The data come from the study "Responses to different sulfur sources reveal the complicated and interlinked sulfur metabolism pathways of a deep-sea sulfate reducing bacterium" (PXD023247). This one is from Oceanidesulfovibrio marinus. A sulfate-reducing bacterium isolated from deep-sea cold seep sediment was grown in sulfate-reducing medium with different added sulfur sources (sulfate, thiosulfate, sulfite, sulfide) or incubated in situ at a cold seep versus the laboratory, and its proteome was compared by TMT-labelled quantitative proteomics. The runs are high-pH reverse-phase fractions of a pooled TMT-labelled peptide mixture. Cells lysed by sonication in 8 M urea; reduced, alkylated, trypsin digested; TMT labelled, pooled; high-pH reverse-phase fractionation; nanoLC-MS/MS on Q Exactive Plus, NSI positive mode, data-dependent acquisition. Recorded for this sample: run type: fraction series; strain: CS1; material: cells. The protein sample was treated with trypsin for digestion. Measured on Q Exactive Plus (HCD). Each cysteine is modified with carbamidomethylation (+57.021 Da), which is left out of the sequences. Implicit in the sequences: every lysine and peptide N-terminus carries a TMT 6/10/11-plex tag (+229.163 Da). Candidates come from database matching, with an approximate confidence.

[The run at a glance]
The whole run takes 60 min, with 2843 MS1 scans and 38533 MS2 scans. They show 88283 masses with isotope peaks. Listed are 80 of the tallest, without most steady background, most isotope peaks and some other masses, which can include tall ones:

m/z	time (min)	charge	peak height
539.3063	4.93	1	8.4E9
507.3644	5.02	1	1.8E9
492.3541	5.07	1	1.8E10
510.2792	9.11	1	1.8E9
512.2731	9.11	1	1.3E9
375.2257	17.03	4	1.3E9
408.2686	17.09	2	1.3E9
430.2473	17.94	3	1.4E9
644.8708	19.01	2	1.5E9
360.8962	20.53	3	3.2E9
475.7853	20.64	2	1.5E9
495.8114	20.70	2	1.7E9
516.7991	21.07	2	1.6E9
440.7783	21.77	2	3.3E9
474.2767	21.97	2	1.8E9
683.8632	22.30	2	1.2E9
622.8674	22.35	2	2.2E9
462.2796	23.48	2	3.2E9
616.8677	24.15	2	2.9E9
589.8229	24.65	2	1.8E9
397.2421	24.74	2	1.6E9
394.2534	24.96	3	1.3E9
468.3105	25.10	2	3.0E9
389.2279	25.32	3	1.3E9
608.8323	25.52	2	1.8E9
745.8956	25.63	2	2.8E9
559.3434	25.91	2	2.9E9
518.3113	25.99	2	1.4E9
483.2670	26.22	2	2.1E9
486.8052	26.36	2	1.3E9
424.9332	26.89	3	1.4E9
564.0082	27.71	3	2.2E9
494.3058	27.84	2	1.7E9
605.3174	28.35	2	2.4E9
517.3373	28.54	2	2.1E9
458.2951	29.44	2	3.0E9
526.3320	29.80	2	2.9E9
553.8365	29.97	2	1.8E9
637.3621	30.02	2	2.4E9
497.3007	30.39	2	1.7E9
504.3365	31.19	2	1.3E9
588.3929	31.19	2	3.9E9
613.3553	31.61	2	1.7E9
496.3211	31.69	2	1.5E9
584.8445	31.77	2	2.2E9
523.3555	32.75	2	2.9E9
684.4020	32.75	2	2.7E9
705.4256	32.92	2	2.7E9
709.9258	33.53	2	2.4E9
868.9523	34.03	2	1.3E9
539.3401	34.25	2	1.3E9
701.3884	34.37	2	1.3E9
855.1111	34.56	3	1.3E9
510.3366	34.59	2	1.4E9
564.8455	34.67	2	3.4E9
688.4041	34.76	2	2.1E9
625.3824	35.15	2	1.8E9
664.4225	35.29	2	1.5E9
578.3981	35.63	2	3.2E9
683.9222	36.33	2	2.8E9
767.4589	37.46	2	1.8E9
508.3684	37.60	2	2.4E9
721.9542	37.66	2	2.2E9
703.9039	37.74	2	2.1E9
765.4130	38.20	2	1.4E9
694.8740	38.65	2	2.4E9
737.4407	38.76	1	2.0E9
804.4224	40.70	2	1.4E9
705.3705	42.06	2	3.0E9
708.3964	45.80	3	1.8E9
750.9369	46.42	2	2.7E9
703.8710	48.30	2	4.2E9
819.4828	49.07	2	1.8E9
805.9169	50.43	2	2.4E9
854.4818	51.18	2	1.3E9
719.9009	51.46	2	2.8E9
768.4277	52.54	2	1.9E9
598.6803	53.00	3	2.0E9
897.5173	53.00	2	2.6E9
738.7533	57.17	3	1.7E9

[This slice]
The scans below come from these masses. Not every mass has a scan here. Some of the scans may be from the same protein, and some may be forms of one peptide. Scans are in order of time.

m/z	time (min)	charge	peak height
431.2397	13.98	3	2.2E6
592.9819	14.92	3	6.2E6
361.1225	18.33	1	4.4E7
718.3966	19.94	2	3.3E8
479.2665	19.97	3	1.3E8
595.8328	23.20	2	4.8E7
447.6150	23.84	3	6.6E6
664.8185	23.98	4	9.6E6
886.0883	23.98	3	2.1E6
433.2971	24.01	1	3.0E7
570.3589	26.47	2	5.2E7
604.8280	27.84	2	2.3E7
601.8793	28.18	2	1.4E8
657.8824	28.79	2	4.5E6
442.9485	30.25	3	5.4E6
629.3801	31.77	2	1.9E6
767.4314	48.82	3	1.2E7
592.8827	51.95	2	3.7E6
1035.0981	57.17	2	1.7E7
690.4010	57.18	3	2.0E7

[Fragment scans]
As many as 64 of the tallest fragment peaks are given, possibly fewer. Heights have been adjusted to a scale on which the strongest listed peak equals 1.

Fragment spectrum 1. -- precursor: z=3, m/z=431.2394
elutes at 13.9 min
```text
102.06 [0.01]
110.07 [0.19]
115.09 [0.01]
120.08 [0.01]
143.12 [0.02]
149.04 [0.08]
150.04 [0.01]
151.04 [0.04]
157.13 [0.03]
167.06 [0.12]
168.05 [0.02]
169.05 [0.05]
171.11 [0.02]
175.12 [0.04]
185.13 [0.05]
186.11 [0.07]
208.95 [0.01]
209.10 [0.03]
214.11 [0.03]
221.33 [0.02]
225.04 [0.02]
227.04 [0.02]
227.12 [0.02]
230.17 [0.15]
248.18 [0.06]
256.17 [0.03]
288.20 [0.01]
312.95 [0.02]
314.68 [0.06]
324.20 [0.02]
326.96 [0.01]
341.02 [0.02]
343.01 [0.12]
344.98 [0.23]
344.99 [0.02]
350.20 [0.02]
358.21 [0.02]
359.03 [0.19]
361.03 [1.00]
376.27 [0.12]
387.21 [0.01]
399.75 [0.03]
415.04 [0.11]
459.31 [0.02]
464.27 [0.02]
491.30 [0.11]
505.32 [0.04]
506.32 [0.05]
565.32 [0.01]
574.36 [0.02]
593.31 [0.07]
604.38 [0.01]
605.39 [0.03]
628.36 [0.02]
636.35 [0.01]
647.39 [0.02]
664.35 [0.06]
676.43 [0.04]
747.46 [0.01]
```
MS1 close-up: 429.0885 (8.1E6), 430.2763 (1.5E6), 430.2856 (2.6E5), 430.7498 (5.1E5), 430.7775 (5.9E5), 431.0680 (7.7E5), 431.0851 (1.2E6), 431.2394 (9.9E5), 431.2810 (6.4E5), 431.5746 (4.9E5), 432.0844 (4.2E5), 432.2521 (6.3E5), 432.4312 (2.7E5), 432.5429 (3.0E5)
Peak labels: 110.07 imm H; 230.17 intact tag; 376.27 y1; 491.30 y2; 593.31 b3; 314.68 y3(2+); 664.35 b4; 350.20 y4(2+); 464.27 b2; 628.36 y3; 120.08 imm F; 565.32 a3; 636.35 a4; 102.06 imm E
Candidates, best first:
  SFEAHDK - 0.99
From: DUF6844 domain-containing protein (E8L03_15725, A0ABX6NI89)

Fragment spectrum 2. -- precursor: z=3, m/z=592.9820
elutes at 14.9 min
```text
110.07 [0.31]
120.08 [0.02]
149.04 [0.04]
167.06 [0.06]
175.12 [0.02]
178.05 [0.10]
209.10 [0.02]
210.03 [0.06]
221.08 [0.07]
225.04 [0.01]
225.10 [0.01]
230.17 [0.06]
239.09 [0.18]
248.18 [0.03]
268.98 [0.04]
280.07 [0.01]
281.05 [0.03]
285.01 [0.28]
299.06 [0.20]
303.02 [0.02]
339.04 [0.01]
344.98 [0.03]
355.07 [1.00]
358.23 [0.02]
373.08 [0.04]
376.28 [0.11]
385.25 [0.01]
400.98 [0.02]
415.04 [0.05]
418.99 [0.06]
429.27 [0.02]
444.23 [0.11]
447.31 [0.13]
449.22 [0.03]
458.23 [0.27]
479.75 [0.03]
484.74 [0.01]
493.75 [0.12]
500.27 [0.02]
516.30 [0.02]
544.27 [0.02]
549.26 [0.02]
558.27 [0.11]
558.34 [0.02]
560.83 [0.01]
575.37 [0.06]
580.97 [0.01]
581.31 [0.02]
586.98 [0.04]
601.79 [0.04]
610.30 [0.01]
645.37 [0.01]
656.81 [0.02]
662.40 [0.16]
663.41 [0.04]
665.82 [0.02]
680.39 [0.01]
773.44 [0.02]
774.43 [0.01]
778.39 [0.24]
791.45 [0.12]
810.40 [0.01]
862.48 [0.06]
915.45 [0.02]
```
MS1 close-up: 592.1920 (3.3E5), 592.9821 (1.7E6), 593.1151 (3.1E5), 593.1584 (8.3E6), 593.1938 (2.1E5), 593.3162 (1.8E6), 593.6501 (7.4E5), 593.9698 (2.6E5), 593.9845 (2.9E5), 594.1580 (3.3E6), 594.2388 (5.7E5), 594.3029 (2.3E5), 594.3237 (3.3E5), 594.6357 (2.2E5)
Peak labels: 110.07 imm H; 458.23 b6(2+); 778.39 b5; 662.40 y4; 447.31 y2; 791.45 y5; 493.75 b7(2+); 558.27 b8(2+); 376.28 y1; 230.17 intact tag; 862.48 y6; 575.37 y3; 586.98 parent-H2O(3+); 601.79 b9(2+); 449.22 b6-H2O(2+); 209.10 int HA; 500.27 y7(2+); 773.44 y5-H2O; 665.82 b10(2+); 915.45 b6; 558.34 y3-NH3; 549.26 b8-H2O(2+); 516.30 b3; 429.27 b2; 358.23 b1; 656.81 b10-H2O(2+); 120.08 imm F; 484.74 b7-H2O(2+)
Candidates, best first:
  QASFDHAESQAK - 0.99
From: DUF6844 domain-containing protein (E8L03_15725, A0ABX6NI89)

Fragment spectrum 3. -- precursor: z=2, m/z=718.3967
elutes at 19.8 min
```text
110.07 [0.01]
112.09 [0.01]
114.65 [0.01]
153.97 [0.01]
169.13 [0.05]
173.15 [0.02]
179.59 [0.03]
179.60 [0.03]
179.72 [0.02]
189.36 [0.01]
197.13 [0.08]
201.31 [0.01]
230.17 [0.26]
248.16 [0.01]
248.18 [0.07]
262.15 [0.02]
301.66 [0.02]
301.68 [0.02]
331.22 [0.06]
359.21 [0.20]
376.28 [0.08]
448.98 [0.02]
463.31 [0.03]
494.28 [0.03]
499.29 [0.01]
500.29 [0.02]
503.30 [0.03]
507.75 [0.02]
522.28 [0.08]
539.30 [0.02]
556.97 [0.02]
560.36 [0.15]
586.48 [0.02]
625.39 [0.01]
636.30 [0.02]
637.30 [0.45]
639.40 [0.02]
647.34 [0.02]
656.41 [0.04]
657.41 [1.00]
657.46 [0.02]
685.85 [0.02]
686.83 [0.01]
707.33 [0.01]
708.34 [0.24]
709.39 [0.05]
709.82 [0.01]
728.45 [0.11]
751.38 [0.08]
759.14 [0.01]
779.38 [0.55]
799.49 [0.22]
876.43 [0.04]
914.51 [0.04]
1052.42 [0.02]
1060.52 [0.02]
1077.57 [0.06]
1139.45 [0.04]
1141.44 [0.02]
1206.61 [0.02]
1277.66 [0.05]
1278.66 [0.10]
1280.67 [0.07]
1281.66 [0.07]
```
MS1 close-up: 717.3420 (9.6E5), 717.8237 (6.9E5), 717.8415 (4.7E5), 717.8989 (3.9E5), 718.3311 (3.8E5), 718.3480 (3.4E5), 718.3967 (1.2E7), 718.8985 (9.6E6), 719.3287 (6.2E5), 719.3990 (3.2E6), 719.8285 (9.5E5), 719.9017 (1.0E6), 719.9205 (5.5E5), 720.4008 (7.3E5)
Peak labels: 657.41 y4; 779.38 b5; 637.30 b3; 230.17 intact tag; 708.34 b4; 799.49 y6; 359.21 b1; 560.36 y3; 728.45 y5; 522.28 b2; 376.28 y1; 751.38 a5; 331.22 a1; 1077.57 y8; 709.39 parent-H2O(2+); 914.51 y7; 876.43 b6; 494.28 a2; 463.31 y2; 639.40 y4-H2O; 1060.52 b8
Candidates, best first:
  EYDAAPPSK - 0.99
From: DUF6844 domain-containing protein (E8L03_15725, A0ABX6NI89)

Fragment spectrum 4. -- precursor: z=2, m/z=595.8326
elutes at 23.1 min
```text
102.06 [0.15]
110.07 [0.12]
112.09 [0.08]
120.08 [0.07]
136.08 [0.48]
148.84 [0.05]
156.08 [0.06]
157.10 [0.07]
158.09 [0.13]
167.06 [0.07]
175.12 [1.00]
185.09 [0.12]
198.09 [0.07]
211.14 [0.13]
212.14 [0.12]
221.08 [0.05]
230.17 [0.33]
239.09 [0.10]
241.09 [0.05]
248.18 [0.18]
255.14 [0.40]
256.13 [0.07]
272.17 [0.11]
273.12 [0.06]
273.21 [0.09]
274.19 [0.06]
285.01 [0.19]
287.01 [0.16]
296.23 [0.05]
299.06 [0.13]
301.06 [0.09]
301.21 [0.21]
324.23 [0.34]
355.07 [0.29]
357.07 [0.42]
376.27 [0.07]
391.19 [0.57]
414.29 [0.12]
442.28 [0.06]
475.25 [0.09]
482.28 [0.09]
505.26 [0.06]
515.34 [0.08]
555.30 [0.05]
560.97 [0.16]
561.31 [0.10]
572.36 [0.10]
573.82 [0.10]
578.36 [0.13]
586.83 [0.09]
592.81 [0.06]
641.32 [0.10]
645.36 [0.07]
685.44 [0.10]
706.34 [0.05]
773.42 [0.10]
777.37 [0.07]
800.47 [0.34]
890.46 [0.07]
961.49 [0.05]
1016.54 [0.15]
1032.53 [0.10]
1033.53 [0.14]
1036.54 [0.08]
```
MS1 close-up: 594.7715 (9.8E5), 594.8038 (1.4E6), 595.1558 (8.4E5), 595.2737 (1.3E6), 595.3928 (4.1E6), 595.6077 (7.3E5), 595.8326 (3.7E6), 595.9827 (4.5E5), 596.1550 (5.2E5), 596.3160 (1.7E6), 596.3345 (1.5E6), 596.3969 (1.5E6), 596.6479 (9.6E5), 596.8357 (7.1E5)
Peak labels: 175.12 y1; 391.19 y3; 800.47 b6; 230.17 intact tag; 301.21 b1; 1016.54 b8; 158.09 y1-NH3; 414.29 b2; 572.36 b4; 685.44 b5; 273.21 a1; 586.83 parent-H2O(2+); 112.09 imm R-NH3; 515.34 b3; 890.46 y8; 777.37 y7; 273.12 y2-NH3
Candidates, best first:
  ALTGIDTDR - 0.99
From: Selenocysteine-specific elongation factor (selB, A0A6P1ZIN4)

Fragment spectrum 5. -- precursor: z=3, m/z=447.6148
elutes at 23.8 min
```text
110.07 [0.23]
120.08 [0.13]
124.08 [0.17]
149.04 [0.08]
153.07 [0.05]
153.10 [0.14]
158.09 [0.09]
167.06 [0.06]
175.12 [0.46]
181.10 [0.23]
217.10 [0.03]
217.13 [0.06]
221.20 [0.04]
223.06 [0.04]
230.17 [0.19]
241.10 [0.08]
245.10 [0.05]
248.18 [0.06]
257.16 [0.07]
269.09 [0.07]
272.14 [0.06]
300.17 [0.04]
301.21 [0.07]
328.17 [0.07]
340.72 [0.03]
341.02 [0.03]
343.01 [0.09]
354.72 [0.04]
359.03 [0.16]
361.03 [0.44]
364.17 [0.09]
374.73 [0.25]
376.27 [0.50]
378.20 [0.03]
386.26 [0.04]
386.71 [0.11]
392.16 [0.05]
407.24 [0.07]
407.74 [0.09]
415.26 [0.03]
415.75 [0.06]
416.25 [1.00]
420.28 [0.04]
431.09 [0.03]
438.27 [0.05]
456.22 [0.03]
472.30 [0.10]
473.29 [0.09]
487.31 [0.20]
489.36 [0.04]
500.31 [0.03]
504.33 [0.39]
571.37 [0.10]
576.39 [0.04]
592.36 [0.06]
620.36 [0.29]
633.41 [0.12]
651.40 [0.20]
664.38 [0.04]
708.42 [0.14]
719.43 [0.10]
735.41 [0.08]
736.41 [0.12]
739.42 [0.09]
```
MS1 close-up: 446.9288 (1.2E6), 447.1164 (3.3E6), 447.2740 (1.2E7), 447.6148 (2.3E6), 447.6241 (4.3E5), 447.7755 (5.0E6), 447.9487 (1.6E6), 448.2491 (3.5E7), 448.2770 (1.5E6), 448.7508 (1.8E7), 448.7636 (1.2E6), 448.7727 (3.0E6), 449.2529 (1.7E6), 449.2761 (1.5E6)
Peak labels: 376.27 y1; 110.07 imm H; 230.17 intact tag; 708.42 b4; 633.41 y4; 571.37 b3; 472.30 b2; 354.72 b4(2+); 576.39 y3; 489.36 y2
Candidates, best first:
  IEVHGSIK - 0.99
From: DUF6844 domain-containing protein (E8L03_15725, A0ABX6NI89)

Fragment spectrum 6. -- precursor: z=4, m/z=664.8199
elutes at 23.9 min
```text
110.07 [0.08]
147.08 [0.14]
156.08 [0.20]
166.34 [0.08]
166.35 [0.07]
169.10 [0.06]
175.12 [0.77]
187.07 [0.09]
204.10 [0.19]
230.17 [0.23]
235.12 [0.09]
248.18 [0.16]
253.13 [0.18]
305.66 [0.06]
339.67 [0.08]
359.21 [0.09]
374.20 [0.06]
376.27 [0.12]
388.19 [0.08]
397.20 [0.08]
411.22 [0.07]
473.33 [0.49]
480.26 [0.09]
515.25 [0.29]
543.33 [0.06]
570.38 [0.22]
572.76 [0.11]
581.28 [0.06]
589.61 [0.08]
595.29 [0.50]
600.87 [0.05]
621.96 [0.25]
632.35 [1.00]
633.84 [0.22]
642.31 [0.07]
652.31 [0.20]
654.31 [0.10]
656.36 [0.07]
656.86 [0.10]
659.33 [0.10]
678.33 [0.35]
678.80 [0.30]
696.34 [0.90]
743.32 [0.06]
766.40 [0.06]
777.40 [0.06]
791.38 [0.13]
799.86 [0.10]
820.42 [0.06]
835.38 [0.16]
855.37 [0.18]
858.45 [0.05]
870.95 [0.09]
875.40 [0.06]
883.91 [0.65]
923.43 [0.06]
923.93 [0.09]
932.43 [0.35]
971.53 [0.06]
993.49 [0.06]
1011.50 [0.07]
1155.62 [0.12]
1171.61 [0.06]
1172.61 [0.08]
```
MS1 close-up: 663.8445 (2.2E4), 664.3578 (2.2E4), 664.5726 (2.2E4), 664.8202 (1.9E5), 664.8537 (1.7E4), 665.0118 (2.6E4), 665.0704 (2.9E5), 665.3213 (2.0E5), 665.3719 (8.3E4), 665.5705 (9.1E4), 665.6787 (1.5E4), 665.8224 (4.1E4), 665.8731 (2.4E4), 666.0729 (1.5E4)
Peak labels: 696.34 b4; 175.12 y1; 883.91 y15(2+); 595.29 b3; 678.33 b4-H2O; 932.43 y16(2+); 678.80 y11(2+); 515.25 y8(2+); 621.96 y16(3+); 230.17 intact tag; 835.38 y14(2+); 572.76 y9(2+); 799.86 y13(2+); 654.31 y17(3+); 480.26 b2; 923.93 y16-NH3(2+); 110.07 imm H; 589.61 y15(3+); 411.22 int PALE; 581.28 y5; 875.40 y15-NH3(2+); 169.10 int PA; 743.32 y12(2+); 923.43 y16-H2O(2+)
Candidates, best first:
  SYDTPPPALEPDDERYPGHDR - 0.99
From: 2,3-bisphosphoglycerate-dependent phosphoglycerate mutase (gpmA, A0A6P1Z9N9)

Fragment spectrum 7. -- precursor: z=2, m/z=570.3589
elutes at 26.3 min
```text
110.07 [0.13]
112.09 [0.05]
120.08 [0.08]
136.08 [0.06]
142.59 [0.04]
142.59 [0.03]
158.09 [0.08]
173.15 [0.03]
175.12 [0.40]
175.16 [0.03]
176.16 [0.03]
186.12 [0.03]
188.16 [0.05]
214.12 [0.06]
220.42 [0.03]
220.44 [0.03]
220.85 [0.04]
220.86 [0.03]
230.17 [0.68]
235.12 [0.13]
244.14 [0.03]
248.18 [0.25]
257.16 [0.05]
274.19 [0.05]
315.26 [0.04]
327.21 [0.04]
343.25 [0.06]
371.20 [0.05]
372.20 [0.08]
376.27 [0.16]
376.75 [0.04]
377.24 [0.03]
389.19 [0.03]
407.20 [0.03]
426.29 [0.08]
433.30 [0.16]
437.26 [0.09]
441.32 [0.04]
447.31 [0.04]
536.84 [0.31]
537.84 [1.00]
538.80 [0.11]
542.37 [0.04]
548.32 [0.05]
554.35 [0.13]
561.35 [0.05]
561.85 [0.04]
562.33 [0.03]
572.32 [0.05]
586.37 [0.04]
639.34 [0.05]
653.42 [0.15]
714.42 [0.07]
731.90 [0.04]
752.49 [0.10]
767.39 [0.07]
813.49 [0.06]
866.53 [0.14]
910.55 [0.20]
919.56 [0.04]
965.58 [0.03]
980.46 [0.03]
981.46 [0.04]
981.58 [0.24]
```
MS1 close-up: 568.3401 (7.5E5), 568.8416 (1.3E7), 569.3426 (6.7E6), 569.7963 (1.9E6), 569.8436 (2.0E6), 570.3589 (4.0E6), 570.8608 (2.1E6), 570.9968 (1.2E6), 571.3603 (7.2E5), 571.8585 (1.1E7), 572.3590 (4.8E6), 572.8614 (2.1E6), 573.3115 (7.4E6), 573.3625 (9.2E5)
Peak labels: 230.17 intact tag; 175.12 y1; 653.42 b4; 866.53 b6; 554.35 b3; 752.49 b5; 426.29 b2; 158.09 y1-NH3; 714.42 y6; 813.49 y7; 371.20 y3-NH3; 257.16 y2-NH3; 112.09 imm R-NH3; 561.35 parent-H2O(2+); 274.19 y2; 561.85 parent-NH3(2+); 586.37 y5
Candidates, best first:
  PVQVVNVR - 0.99
From: Hydantoinase/oxoprolinase family protein (E8L03_14585, A0ABX6NHG3)

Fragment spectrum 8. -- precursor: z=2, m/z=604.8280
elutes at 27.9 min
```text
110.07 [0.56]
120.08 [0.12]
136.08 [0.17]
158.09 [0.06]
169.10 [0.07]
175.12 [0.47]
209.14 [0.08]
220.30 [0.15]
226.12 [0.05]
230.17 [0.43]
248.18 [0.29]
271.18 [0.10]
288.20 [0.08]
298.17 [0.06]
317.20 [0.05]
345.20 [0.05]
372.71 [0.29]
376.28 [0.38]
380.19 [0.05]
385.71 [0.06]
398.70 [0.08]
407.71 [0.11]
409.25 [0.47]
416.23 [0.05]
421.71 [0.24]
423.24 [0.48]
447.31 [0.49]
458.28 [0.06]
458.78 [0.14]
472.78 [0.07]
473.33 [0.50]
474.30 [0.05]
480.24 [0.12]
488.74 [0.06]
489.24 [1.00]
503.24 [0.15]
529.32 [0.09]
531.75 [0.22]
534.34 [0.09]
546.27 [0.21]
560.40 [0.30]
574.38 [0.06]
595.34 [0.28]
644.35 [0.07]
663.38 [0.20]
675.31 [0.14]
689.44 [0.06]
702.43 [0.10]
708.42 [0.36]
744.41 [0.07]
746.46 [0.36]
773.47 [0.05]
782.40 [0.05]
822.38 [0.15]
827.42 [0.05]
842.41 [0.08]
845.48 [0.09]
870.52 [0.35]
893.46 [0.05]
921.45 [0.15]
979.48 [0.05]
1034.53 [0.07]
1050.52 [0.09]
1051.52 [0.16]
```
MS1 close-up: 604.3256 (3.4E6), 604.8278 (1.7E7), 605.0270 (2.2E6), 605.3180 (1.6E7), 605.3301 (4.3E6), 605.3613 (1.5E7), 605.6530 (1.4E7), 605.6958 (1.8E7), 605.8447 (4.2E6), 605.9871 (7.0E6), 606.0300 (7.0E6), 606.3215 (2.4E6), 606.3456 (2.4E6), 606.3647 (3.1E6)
Peak labels: 175.12 y1; 230.17 intact tag; 546.27 b4; 663.38 y5; 921.45 b7; 822.38 b6; 675.31 b5; 120.08 imm F; 271.18 y2-NH3; 534.34 y4; 288.20 y2; 1034.53 b8; 158.09 y1-NH3; 893.46 a7; 317.20 b1
Candidates, best first:
  SGGDEFVLR - 0.99
From: ABC transporter ATP-binding protein (DQK91_11300, A0A6P1ZG60)
Likely interfering peptide: DIHIHVPAGATPK (3+, m/z 605.36): 376.28 y1; 458.28 b2; 473.33 y2; 574.38 y3; 595.34 b3; 702.43 y5; 708.42 b4; 773.47 y6; 845.48 b5; 870.52 y7

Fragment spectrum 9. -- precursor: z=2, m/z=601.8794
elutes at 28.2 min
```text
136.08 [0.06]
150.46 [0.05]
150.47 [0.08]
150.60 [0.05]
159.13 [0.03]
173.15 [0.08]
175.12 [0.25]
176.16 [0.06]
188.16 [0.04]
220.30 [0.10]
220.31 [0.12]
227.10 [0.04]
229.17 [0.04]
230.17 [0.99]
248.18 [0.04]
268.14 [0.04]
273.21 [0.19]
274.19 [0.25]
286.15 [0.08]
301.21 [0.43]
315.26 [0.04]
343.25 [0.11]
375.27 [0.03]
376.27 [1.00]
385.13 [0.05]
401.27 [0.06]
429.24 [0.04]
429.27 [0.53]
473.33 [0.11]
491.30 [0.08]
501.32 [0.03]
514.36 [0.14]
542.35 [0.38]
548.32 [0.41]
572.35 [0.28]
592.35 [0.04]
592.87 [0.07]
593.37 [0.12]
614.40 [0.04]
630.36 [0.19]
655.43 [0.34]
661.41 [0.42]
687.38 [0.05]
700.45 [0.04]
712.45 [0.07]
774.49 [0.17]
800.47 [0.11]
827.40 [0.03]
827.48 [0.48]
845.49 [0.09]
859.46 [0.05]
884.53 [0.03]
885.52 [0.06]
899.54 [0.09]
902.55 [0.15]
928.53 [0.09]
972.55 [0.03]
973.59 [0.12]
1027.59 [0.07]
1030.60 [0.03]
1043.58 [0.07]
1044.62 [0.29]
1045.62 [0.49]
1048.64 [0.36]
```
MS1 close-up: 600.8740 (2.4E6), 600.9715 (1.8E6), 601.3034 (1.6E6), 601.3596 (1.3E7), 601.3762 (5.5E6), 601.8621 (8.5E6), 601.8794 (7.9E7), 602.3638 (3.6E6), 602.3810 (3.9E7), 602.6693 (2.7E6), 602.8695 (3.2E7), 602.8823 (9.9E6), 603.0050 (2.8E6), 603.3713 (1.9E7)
Peak labels: 376.27 y1; 230.17 intact tag; 429.27 b2; 827.48 b6; 301.21 b1; 661.41 y4; 548.32 y3; 542.35 b3; 655.43 b4; 273.21 a1; 774.49 y5; 902.55 y6; 514.36 a3; 593.37 parent-NH3(2+); 491.30 y2; 712.45 b5; 885.52 y6-NH3; 401.27 a2; 884.53 y6-H2O
Candidates, best first:
  AQILGDK - 0.99
From: DUF6844 domain-containing protein (E8L03_15725, A0ABX6NI89)

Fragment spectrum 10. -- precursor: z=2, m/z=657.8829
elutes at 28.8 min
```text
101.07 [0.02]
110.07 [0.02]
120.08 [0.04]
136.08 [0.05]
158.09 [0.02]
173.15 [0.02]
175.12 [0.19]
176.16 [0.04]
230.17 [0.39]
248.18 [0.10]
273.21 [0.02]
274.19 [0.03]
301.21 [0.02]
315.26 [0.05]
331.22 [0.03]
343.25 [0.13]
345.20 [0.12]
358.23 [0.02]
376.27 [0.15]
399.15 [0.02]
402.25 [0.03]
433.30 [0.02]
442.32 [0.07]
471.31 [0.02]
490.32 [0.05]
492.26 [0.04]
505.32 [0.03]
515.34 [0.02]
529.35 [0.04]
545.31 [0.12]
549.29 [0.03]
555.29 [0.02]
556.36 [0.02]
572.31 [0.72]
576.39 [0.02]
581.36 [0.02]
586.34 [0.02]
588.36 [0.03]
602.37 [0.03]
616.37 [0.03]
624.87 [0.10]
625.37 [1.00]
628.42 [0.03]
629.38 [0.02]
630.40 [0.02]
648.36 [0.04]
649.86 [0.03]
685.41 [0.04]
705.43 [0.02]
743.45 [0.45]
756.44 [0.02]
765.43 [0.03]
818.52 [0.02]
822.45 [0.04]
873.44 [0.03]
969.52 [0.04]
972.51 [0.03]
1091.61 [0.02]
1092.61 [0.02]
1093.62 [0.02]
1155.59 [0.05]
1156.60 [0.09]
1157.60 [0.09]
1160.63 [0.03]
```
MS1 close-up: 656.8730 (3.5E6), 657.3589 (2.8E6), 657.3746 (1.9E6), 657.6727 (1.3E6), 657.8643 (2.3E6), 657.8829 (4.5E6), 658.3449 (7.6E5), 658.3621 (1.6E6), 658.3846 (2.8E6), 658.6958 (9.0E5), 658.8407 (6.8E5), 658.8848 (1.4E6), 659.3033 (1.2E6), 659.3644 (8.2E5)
Peak labels: 572.31 y5; 743.45 b5; 230.17 intact tag; 175.12 y1; 343.25 b1; 442.32 b2; 315.26 a1; 529.35 b3; 972.51 y9; 873.44 y8; 628.42 b4; 158.09 y1-NH3; 101.07 imm Q; 555.29 y5-NH3
Candidates, best first:
  LVSVDPTQAR - 0.99
From: Glycosyltransferase family 9 protein (DQK91_15010, A0A6P1ZF23)

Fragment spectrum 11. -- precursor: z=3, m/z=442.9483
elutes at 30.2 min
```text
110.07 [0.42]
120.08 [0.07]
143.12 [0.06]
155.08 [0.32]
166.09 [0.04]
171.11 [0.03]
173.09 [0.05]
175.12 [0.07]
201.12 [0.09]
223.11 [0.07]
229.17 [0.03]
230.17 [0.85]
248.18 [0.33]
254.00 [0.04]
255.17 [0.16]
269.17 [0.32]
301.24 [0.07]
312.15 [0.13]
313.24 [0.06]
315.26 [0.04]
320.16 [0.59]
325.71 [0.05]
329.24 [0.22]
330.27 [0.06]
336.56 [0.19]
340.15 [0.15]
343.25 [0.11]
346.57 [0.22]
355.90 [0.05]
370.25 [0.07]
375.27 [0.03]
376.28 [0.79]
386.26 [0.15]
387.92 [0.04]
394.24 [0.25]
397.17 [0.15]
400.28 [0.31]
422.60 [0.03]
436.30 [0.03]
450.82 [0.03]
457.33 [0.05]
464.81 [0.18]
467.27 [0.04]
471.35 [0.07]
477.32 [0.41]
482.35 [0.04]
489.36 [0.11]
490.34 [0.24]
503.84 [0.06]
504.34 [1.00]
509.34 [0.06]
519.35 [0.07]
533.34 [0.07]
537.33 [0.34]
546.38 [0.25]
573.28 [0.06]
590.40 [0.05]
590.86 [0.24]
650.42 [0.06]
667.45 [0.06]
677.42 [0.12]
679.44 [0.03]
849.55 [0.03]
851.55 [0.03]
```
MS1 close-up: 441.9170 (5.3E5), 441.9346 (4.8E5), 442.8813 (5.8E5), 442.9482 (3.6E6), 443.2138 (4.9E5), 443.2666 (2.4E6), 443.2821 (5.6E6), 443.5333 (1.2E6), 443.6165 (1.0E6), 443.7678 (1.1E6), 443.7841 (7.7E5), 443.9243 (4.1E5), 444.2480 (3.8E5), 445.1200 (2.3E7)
Peak labels: 504.34 b5(2+); 230.17 intact tag; 320.16 y3; 110.07 imm H; 537.33 b3; 269.17 b3(2+); 400.28 b2; 329.24 b1; 677.42 y4; 223.11 y2; 120.08 imm F; 301.24 a1; 509.34 a3; 650.42 b4; 325.71 b4(2+); 166.09 y1; 679.44 int AHLK
Candidates, best first:
  VAHLKPGF - 0.99
From: ABC transporter ATP-binding protein (DQK91_11300, A0A6P1ZG60)

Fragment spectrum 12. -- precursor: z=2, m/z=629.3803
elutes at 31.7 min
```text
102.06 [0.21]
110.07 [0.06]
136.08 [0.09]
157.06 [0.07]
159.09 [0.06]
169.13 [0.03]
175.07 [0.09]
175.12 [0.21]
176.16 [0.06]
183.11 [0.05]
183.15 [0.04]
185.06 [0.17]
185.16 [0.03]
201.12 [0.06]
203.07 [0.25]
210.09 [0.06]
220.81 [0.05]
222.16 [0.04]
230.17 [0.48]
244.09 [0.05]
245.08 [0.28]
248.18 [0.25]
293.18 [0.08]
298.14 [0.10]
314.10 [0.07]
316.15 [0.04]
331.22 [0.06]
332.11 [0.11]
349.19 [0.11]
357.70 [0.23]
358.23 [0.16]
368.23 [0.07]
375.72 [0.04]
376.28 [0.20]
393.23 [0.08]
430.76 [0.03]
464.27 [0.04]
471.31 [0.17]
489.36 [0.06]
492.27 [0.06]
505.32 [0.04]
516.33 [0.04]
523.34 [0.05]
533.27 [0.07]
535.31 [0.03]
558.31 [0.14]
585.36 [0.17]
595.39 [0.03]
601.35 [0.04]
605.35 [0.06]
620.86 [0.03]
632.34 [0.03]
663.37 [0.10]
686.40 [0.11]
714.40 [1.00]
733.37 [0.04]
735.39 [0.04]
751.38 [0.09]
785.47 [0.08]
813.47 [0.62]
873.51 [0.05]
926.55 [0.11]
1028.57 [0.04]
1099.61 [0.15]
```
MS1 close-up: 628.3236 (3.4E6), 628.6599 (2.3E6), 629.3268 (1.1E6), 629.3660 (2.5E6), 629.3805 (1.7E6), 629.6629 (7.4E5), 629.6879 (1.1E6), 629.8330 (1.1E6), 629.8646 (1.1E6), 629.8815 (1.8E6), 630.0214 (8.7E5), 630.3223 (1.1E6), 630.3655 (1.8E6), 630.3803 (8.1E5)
Peak labels: 230.17 intact tag; 175.12 y1; 663.37 b4; 136.08 imm Y; 393.23 b1; 368.23 y3-NH3; 873.51 b6; 464.27 b2; 595.39 y5; 535.31 b3; 620.86 parent-NH3(2+)
Candidates, best first:
  YAAQPLPLR - 0.90
From: Glycosyltransferase family 9 protein (DQK91_15010, A0A6P1ZF23)

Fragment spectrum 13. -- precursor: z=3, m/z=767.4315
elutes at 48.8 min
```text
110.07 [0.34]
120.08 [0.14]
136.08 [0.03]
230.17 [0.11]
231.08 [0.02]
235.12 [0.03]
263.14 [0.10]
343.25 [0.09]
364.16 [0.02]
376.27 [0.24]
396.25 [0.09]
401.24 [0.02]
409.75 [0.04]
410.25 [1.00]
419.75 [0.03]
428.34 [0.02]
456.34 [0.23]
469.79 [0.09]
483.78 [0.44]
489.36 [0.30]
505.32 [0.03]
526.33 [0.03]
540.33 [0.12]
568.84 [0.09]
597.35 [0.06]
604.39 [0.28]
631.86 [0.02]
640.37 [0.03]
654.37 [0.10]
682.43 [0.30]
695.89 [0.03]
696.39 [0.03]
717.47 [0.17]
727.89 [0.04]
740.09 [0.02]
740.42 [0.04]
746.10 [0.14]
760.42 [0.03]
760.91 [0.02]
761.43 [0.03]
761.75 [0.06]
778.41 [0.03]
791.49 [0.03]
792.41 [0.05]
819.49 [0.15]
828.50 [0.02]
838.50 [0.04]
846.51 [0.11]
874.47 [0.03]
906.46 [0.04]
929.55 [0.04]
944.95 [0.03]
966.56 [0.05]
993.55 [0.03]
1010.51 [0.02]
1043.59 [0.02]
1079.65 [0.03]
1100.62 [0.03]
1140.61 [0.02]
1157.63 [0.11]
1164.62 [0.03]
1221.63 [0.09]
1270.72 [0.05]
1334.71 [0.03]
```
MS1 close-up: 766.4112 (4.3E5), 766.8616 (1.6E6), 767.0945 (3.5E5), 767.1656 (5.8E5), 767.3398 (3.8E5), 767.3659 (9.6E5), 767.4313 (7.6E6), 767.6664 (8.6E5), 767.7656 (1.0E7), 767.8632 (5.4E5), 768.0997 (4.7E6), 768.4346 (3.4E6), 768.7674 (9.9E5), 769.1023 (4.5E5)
Peak labels: 410.25 b5(2+); 483.78 b6(2+); 110.07 imm H; 489.36 y2; 682.43 b4; 604.39 y3; 376.27 y1; 456.34 b2; 717.47 y4; 819.49 b5; 746.10 parent-CH4SO(3+); 120.08 imm F; 540.33 b7(2+); 230.17 intact tag; 1157.63 y9-CH4SO; 846.51 y5; 654.37 b10(2+); 1221.63 y9; 568.84 b8(2+); 343.25 b1; 597.35 b9(2+); 761.75 parent-NH3(3+); 792.41 b12(2+); 1270.72 y10-CH4SO; 966.56 b6; 727.89 b11(2+); 906.46 b14(2+); 929.55 y6-CH4SO; 1079.65 b7; 791.49 a5; 1334.71 y10; 1100.62 y8-CH4SO; 1164.62 y8; 993.55 y6; 761.43 parent-H2O(3+); 428.34 a2; 401.24 b5-H2O(2+); 828.50 y5-H2O; 1043.59 y7-CH4SO; 364.16 int PEH
Candidates, best first:
  LIPEHFLGGNM[Oxidation]ELDLK - 0.99
From: Hydantoinase/oxoprolinase family protein (E8L03_14585, A0ABX6NHG3)

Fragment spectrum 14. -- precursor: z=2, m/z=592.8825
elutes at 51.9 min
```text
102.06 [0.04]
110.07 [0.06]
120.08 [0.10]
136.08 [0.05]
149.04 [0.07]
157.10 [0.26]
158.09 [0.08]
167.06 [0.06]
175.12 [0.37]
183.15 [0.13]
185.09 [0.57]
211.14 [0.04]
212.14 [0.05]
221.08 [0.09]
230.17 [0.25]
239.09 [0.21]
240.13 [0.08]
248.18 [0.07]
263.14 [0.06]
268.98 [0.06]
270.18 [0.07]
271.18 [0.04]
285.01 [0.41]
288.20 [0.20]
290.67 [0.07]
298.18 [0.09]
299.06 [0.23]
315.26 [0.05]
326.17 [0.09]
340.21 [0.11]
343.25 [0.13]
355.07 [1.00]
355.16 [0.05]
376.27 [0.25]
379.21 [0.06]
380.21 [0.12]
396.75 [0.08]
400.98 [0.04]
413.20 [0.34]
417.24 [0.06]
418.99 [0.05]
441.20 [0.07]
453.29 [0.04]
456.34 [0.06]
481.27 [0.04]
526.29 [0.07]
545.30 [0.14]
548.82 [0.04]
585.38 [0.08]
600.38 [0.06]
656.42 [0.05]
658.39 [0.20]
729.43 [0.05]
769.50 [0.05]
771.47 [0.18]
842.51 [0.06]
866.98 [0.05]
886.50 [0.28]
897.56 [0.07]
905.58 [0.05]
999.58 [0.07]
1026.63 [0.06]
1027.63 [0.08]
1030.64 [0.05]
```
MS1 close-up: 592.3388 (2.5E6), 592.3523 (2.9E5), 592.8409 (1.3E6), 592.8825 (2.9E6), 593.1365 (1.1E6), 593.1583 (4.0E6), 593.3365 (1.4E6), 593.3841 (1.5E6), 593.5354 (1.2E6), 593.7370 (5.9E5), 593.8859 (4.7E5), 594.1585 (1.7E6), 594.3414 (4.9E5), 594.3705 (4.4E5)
Peak labels: 175.12 y1; 230.17 intact tag; 288.20 y2; 343.25 b1; 158.09 y1-NH3; 585.38 b3; 897.56 b7; 456.34 b2; 842.51 y8; 600.38 y6; 315.26 a1; 656.42 b4; 769.50 b5; 729.43 y7; 271.18 y2-NH3; 102.06 imm E
Candidates, best first:
  LIEALAGLR - 0.99
From: EamA/RhaT family transporter (DQK91_04960, A0A6P1ZLK8)

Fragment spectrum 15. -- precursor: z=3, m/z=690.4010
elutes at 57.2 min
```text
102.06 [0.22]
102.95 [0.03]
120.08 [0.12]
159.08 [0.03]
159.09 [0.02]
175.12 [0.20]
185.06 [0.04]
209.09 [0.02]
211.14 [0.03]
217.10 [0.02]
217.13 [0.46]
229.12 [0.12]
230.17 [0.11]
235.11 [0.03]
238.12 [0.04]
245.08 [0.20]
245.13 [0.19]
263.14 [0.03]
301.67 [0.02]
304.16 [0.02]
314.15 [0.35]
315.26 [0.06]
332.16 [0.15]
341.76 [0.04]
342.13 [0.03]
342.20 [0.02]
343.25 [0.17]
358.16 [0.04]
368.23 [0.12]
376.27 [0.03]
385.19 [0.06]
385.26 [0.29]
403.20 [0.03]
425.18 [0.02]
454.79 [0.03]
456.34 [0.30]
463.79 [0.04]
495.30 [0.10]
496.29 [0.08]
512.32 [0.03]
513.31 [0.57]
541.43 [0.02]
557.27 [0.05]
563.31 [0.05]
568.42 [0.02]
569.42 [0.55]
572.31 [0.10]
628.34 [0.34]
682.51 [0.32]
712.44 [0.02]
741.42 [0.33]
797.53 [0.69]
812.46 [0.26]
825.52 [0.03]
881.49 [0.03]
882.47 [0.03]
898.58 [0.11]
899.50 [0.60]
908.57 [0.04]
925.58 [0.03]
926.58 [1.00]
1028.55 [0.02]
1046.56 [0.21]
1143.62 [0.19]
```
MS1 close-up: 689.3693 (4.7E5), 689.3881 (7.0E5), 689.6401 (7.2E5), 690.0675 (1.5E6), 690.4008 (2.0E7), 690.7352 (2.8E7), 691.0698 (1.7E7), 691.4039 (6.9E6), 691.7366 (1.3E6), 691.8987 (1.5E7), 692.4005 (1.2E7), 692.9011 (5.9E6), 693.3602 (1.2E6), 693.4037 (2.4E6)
Peak labels: 926.58 b6; 797.53 b5; 899.50 y8; 513.31 y4; 569.42 b3; 217.13 int PF-CO; 314.15 int PFS-H2O; 628.34 y5; 741.42 y6; 682.51 b4; 456.34 b2; 385.26 y3; 812.46 y7; 102.06 imm E; 1046.56 y9; 175.12 y1; 245.08 int DE; 1143.62 y10; 245.13 int PF; 343.25 b1; 332.16 int PFS; 229.12 int LD; 368.23 y3-NH3; 120.08 imm F; 898.58 a6; 230.17 intact tag; 572.31 y10(2+); 495.30 y4-H2O; 496.29 y4-NH3; 315.26 a1; 563.31 y10-H2O(2+); 908.57 b6-H2O; 358.16 int LDE; 403.20 int PFSA; 881.49 y8-H2O; 159.08 int SA; 211.14 int PL; 342.13 int DEP; 235.11 int FS; 882.47 y8-NH3; 217.10 int FS-H2O; 1028.55 y9-H2O; 541.43 a3; 342.20 int LLD
Candidates, best first:
  ILLLDEPFSALDQPLR - 0.99
From: ABC transporter ATP-binding protein (DQK91_11300, A0A6P1ZG60)

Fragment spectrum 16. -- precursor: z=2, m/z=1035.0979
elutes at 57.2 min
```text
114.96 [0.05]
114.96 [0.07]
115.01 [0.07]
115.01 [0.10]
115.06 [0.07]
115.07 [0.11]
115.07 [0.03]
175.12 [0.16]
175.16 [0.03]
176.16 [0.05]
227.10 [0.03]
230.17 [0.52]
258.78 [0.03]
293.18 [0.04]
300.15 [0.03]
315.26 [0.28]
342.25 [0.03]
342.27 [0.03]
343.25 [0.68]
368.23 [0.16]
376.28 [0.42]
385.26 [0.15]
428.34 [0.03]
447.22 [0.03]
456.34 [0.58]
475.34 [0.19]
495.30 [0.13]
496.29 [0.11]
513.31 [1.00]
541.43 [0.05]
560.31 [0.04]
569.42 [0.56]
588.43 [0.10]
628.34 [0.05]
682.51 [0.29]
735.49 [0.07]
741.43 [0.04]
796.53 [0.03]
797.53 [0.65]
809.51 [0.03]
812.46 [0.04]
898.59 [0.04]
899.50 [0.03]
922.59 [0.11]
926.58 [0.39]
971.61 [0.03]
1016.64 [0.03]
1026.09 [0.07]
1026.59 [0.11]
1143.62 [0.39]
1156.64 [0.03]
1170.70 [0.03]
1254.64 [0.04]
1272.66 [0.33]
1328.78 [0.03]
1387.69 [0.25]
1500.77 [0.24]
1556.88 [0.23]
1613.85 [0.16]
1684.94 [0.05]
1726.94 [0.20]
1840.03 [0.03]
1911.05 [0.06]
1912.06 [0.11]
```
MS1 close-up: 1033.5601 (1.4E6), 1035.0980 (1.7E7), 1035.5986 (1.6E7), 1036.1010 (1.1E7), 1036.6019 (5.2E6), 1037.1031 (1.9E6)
The same neutral mass as scan 15, at another charge and at about the same time. Recurring here: that scan's y1, y3, y4, y5, y6, y7, y8 and y10.
Peak labels: 513.31 y4; 343.25 b1; 797.53 b5; 456.34 b2; 569.42 b3; 230.17 intact tag; 926.58 b6; 1143.62 y10; 1272.66 y11; 682.51 b4; 315.26 a1; 1387.69 y12; 1500.77 y13; 1556.88 b12; 1726.94 y15; 1613.85 y14; 368.23 y3-NH3; 175.12 y1; 385.26 y3; 495.30 y4-H2O; 496.29 y4-NH3; 1026.59 parent-NH3(2+); 1026.09 parent-H2O(2+); 628.34 y5; 541.43 a3; 1684.94 b13; 1254.64 y11-H2O; 898.59 a6; 812.46 y7; 741.43 y6; 899.50 y8; 428.34 a2; 300.15 int ALD; 227.10 int EP; 1170.70 b8
Candidates, best first:
  ILLLDEPFSALDQPLR - 0.99
From: ABC transporter ATP-binding protein (DQK91_11300, A0A6P1ZG60)

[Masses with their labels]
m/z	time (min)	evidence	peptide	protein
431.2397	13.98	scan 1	SFEAHDK	DUF6844 domain-containing protein (A0ABX6NI89)
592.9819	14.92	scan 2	QASFDHAESQAK	DUF6844 domain-containing protein (A0ABX6NI89)
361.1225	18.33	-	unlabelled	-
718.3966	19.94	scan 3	EYDAAPPSK	DUF6844 domain-containing protein (A0ABX6NI89)
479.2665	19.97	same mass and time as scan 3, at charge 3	EYDAAPPSK	DUF6844 domain-containing protein (A0ABX6NI89)
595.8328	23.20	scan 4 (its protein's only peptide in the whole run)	ALTGIDTDR	selB (rests on one peptide)
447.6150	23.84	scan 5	IEVHGSIK	DUF6844 domain-containing protein (A0ABX6NI89)
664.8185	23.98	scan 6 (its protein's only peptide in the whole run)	SYDTPPPALEPDDERYPGHDR	gpmA (rests on one peptide)
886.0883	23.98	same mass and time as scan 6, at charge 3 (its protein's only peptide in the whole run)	SYDTPPPALEPDDERYPGHDR	gpmA (rests on one peptide)
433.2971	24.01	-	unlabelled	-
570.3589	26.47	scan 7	PVQVVNVR	Hydantoinase/oxoprolinase family protein (A0ABX6NHG3)
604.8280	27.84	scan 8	SGGDEFVLR	ABC transporter ATP-binding protein (A0A6P1ZG60)
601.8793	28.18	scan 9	AQILGDK	DUF6844 domain-containing protein (A0ABX6NI89)
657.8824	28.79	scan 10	LVSVDPTQAR	Glycosyltransferase family 9 protein (A0A6P1ZF23)
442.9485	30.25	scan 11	VAHLKPGF	ABC transporter ATP-binding protein (A0A6P1ZG60)
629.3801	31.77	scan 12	YAAQPLPLR	Glycosyltransferase family 9 protein (A0A6P1ZF23)
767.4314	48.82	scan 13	LIPEHFLGGNM[Oxidation]ELDLK	Hydantoinase/oxoprolinase family protein (A0ABX6NHG3)
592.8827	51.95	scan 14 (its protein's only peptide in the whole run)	LIEALAGLR	EamA/RhaT family transporter (A0A6P1ZLK8) (rests on one peptide)
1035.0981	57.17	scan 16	ILLLDEPFSALDQPLR	ABC transporter ATP-binding protein (A0A6P1ZG60)
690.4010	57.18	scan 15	ILLLDEPFSALDQPLR	ABC transporter ATP-binding protein (A0A6P1ZG60)

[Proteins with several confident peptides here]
- Scans 1, 2, 3, 5 and 9: 5 peptides of DUF6844 domain-containing protein (E8L03_15725, A0ABX6NI89). These scans cover residues 297-305, 334-340, 384-390, 434-445 and 499-506 of its 581 residues.
- Scans 7 and 13: 2 peptides of Hydantoinase/oxoprolinase family protein (E8L03_14585, A0ABX6NHG3). These scans cover residues 361-376 and 566-573 of its 663 residues.
- Scans 8, 11, 15 and 16: 3 peptides of ABC transporter ATP-binding protein (DQK91_11300, A0A6P1ZG60). These scans cover residues 13-21, 132-139 and 160-175 of its 249 residues.
- Scans 10 and 12: 2 peptides of Glycosyltransferase family 9 protein (DQK91_15010, A0A6P1ZF23). These scans cover residues 222-231 and 288-296 of its 401 residues.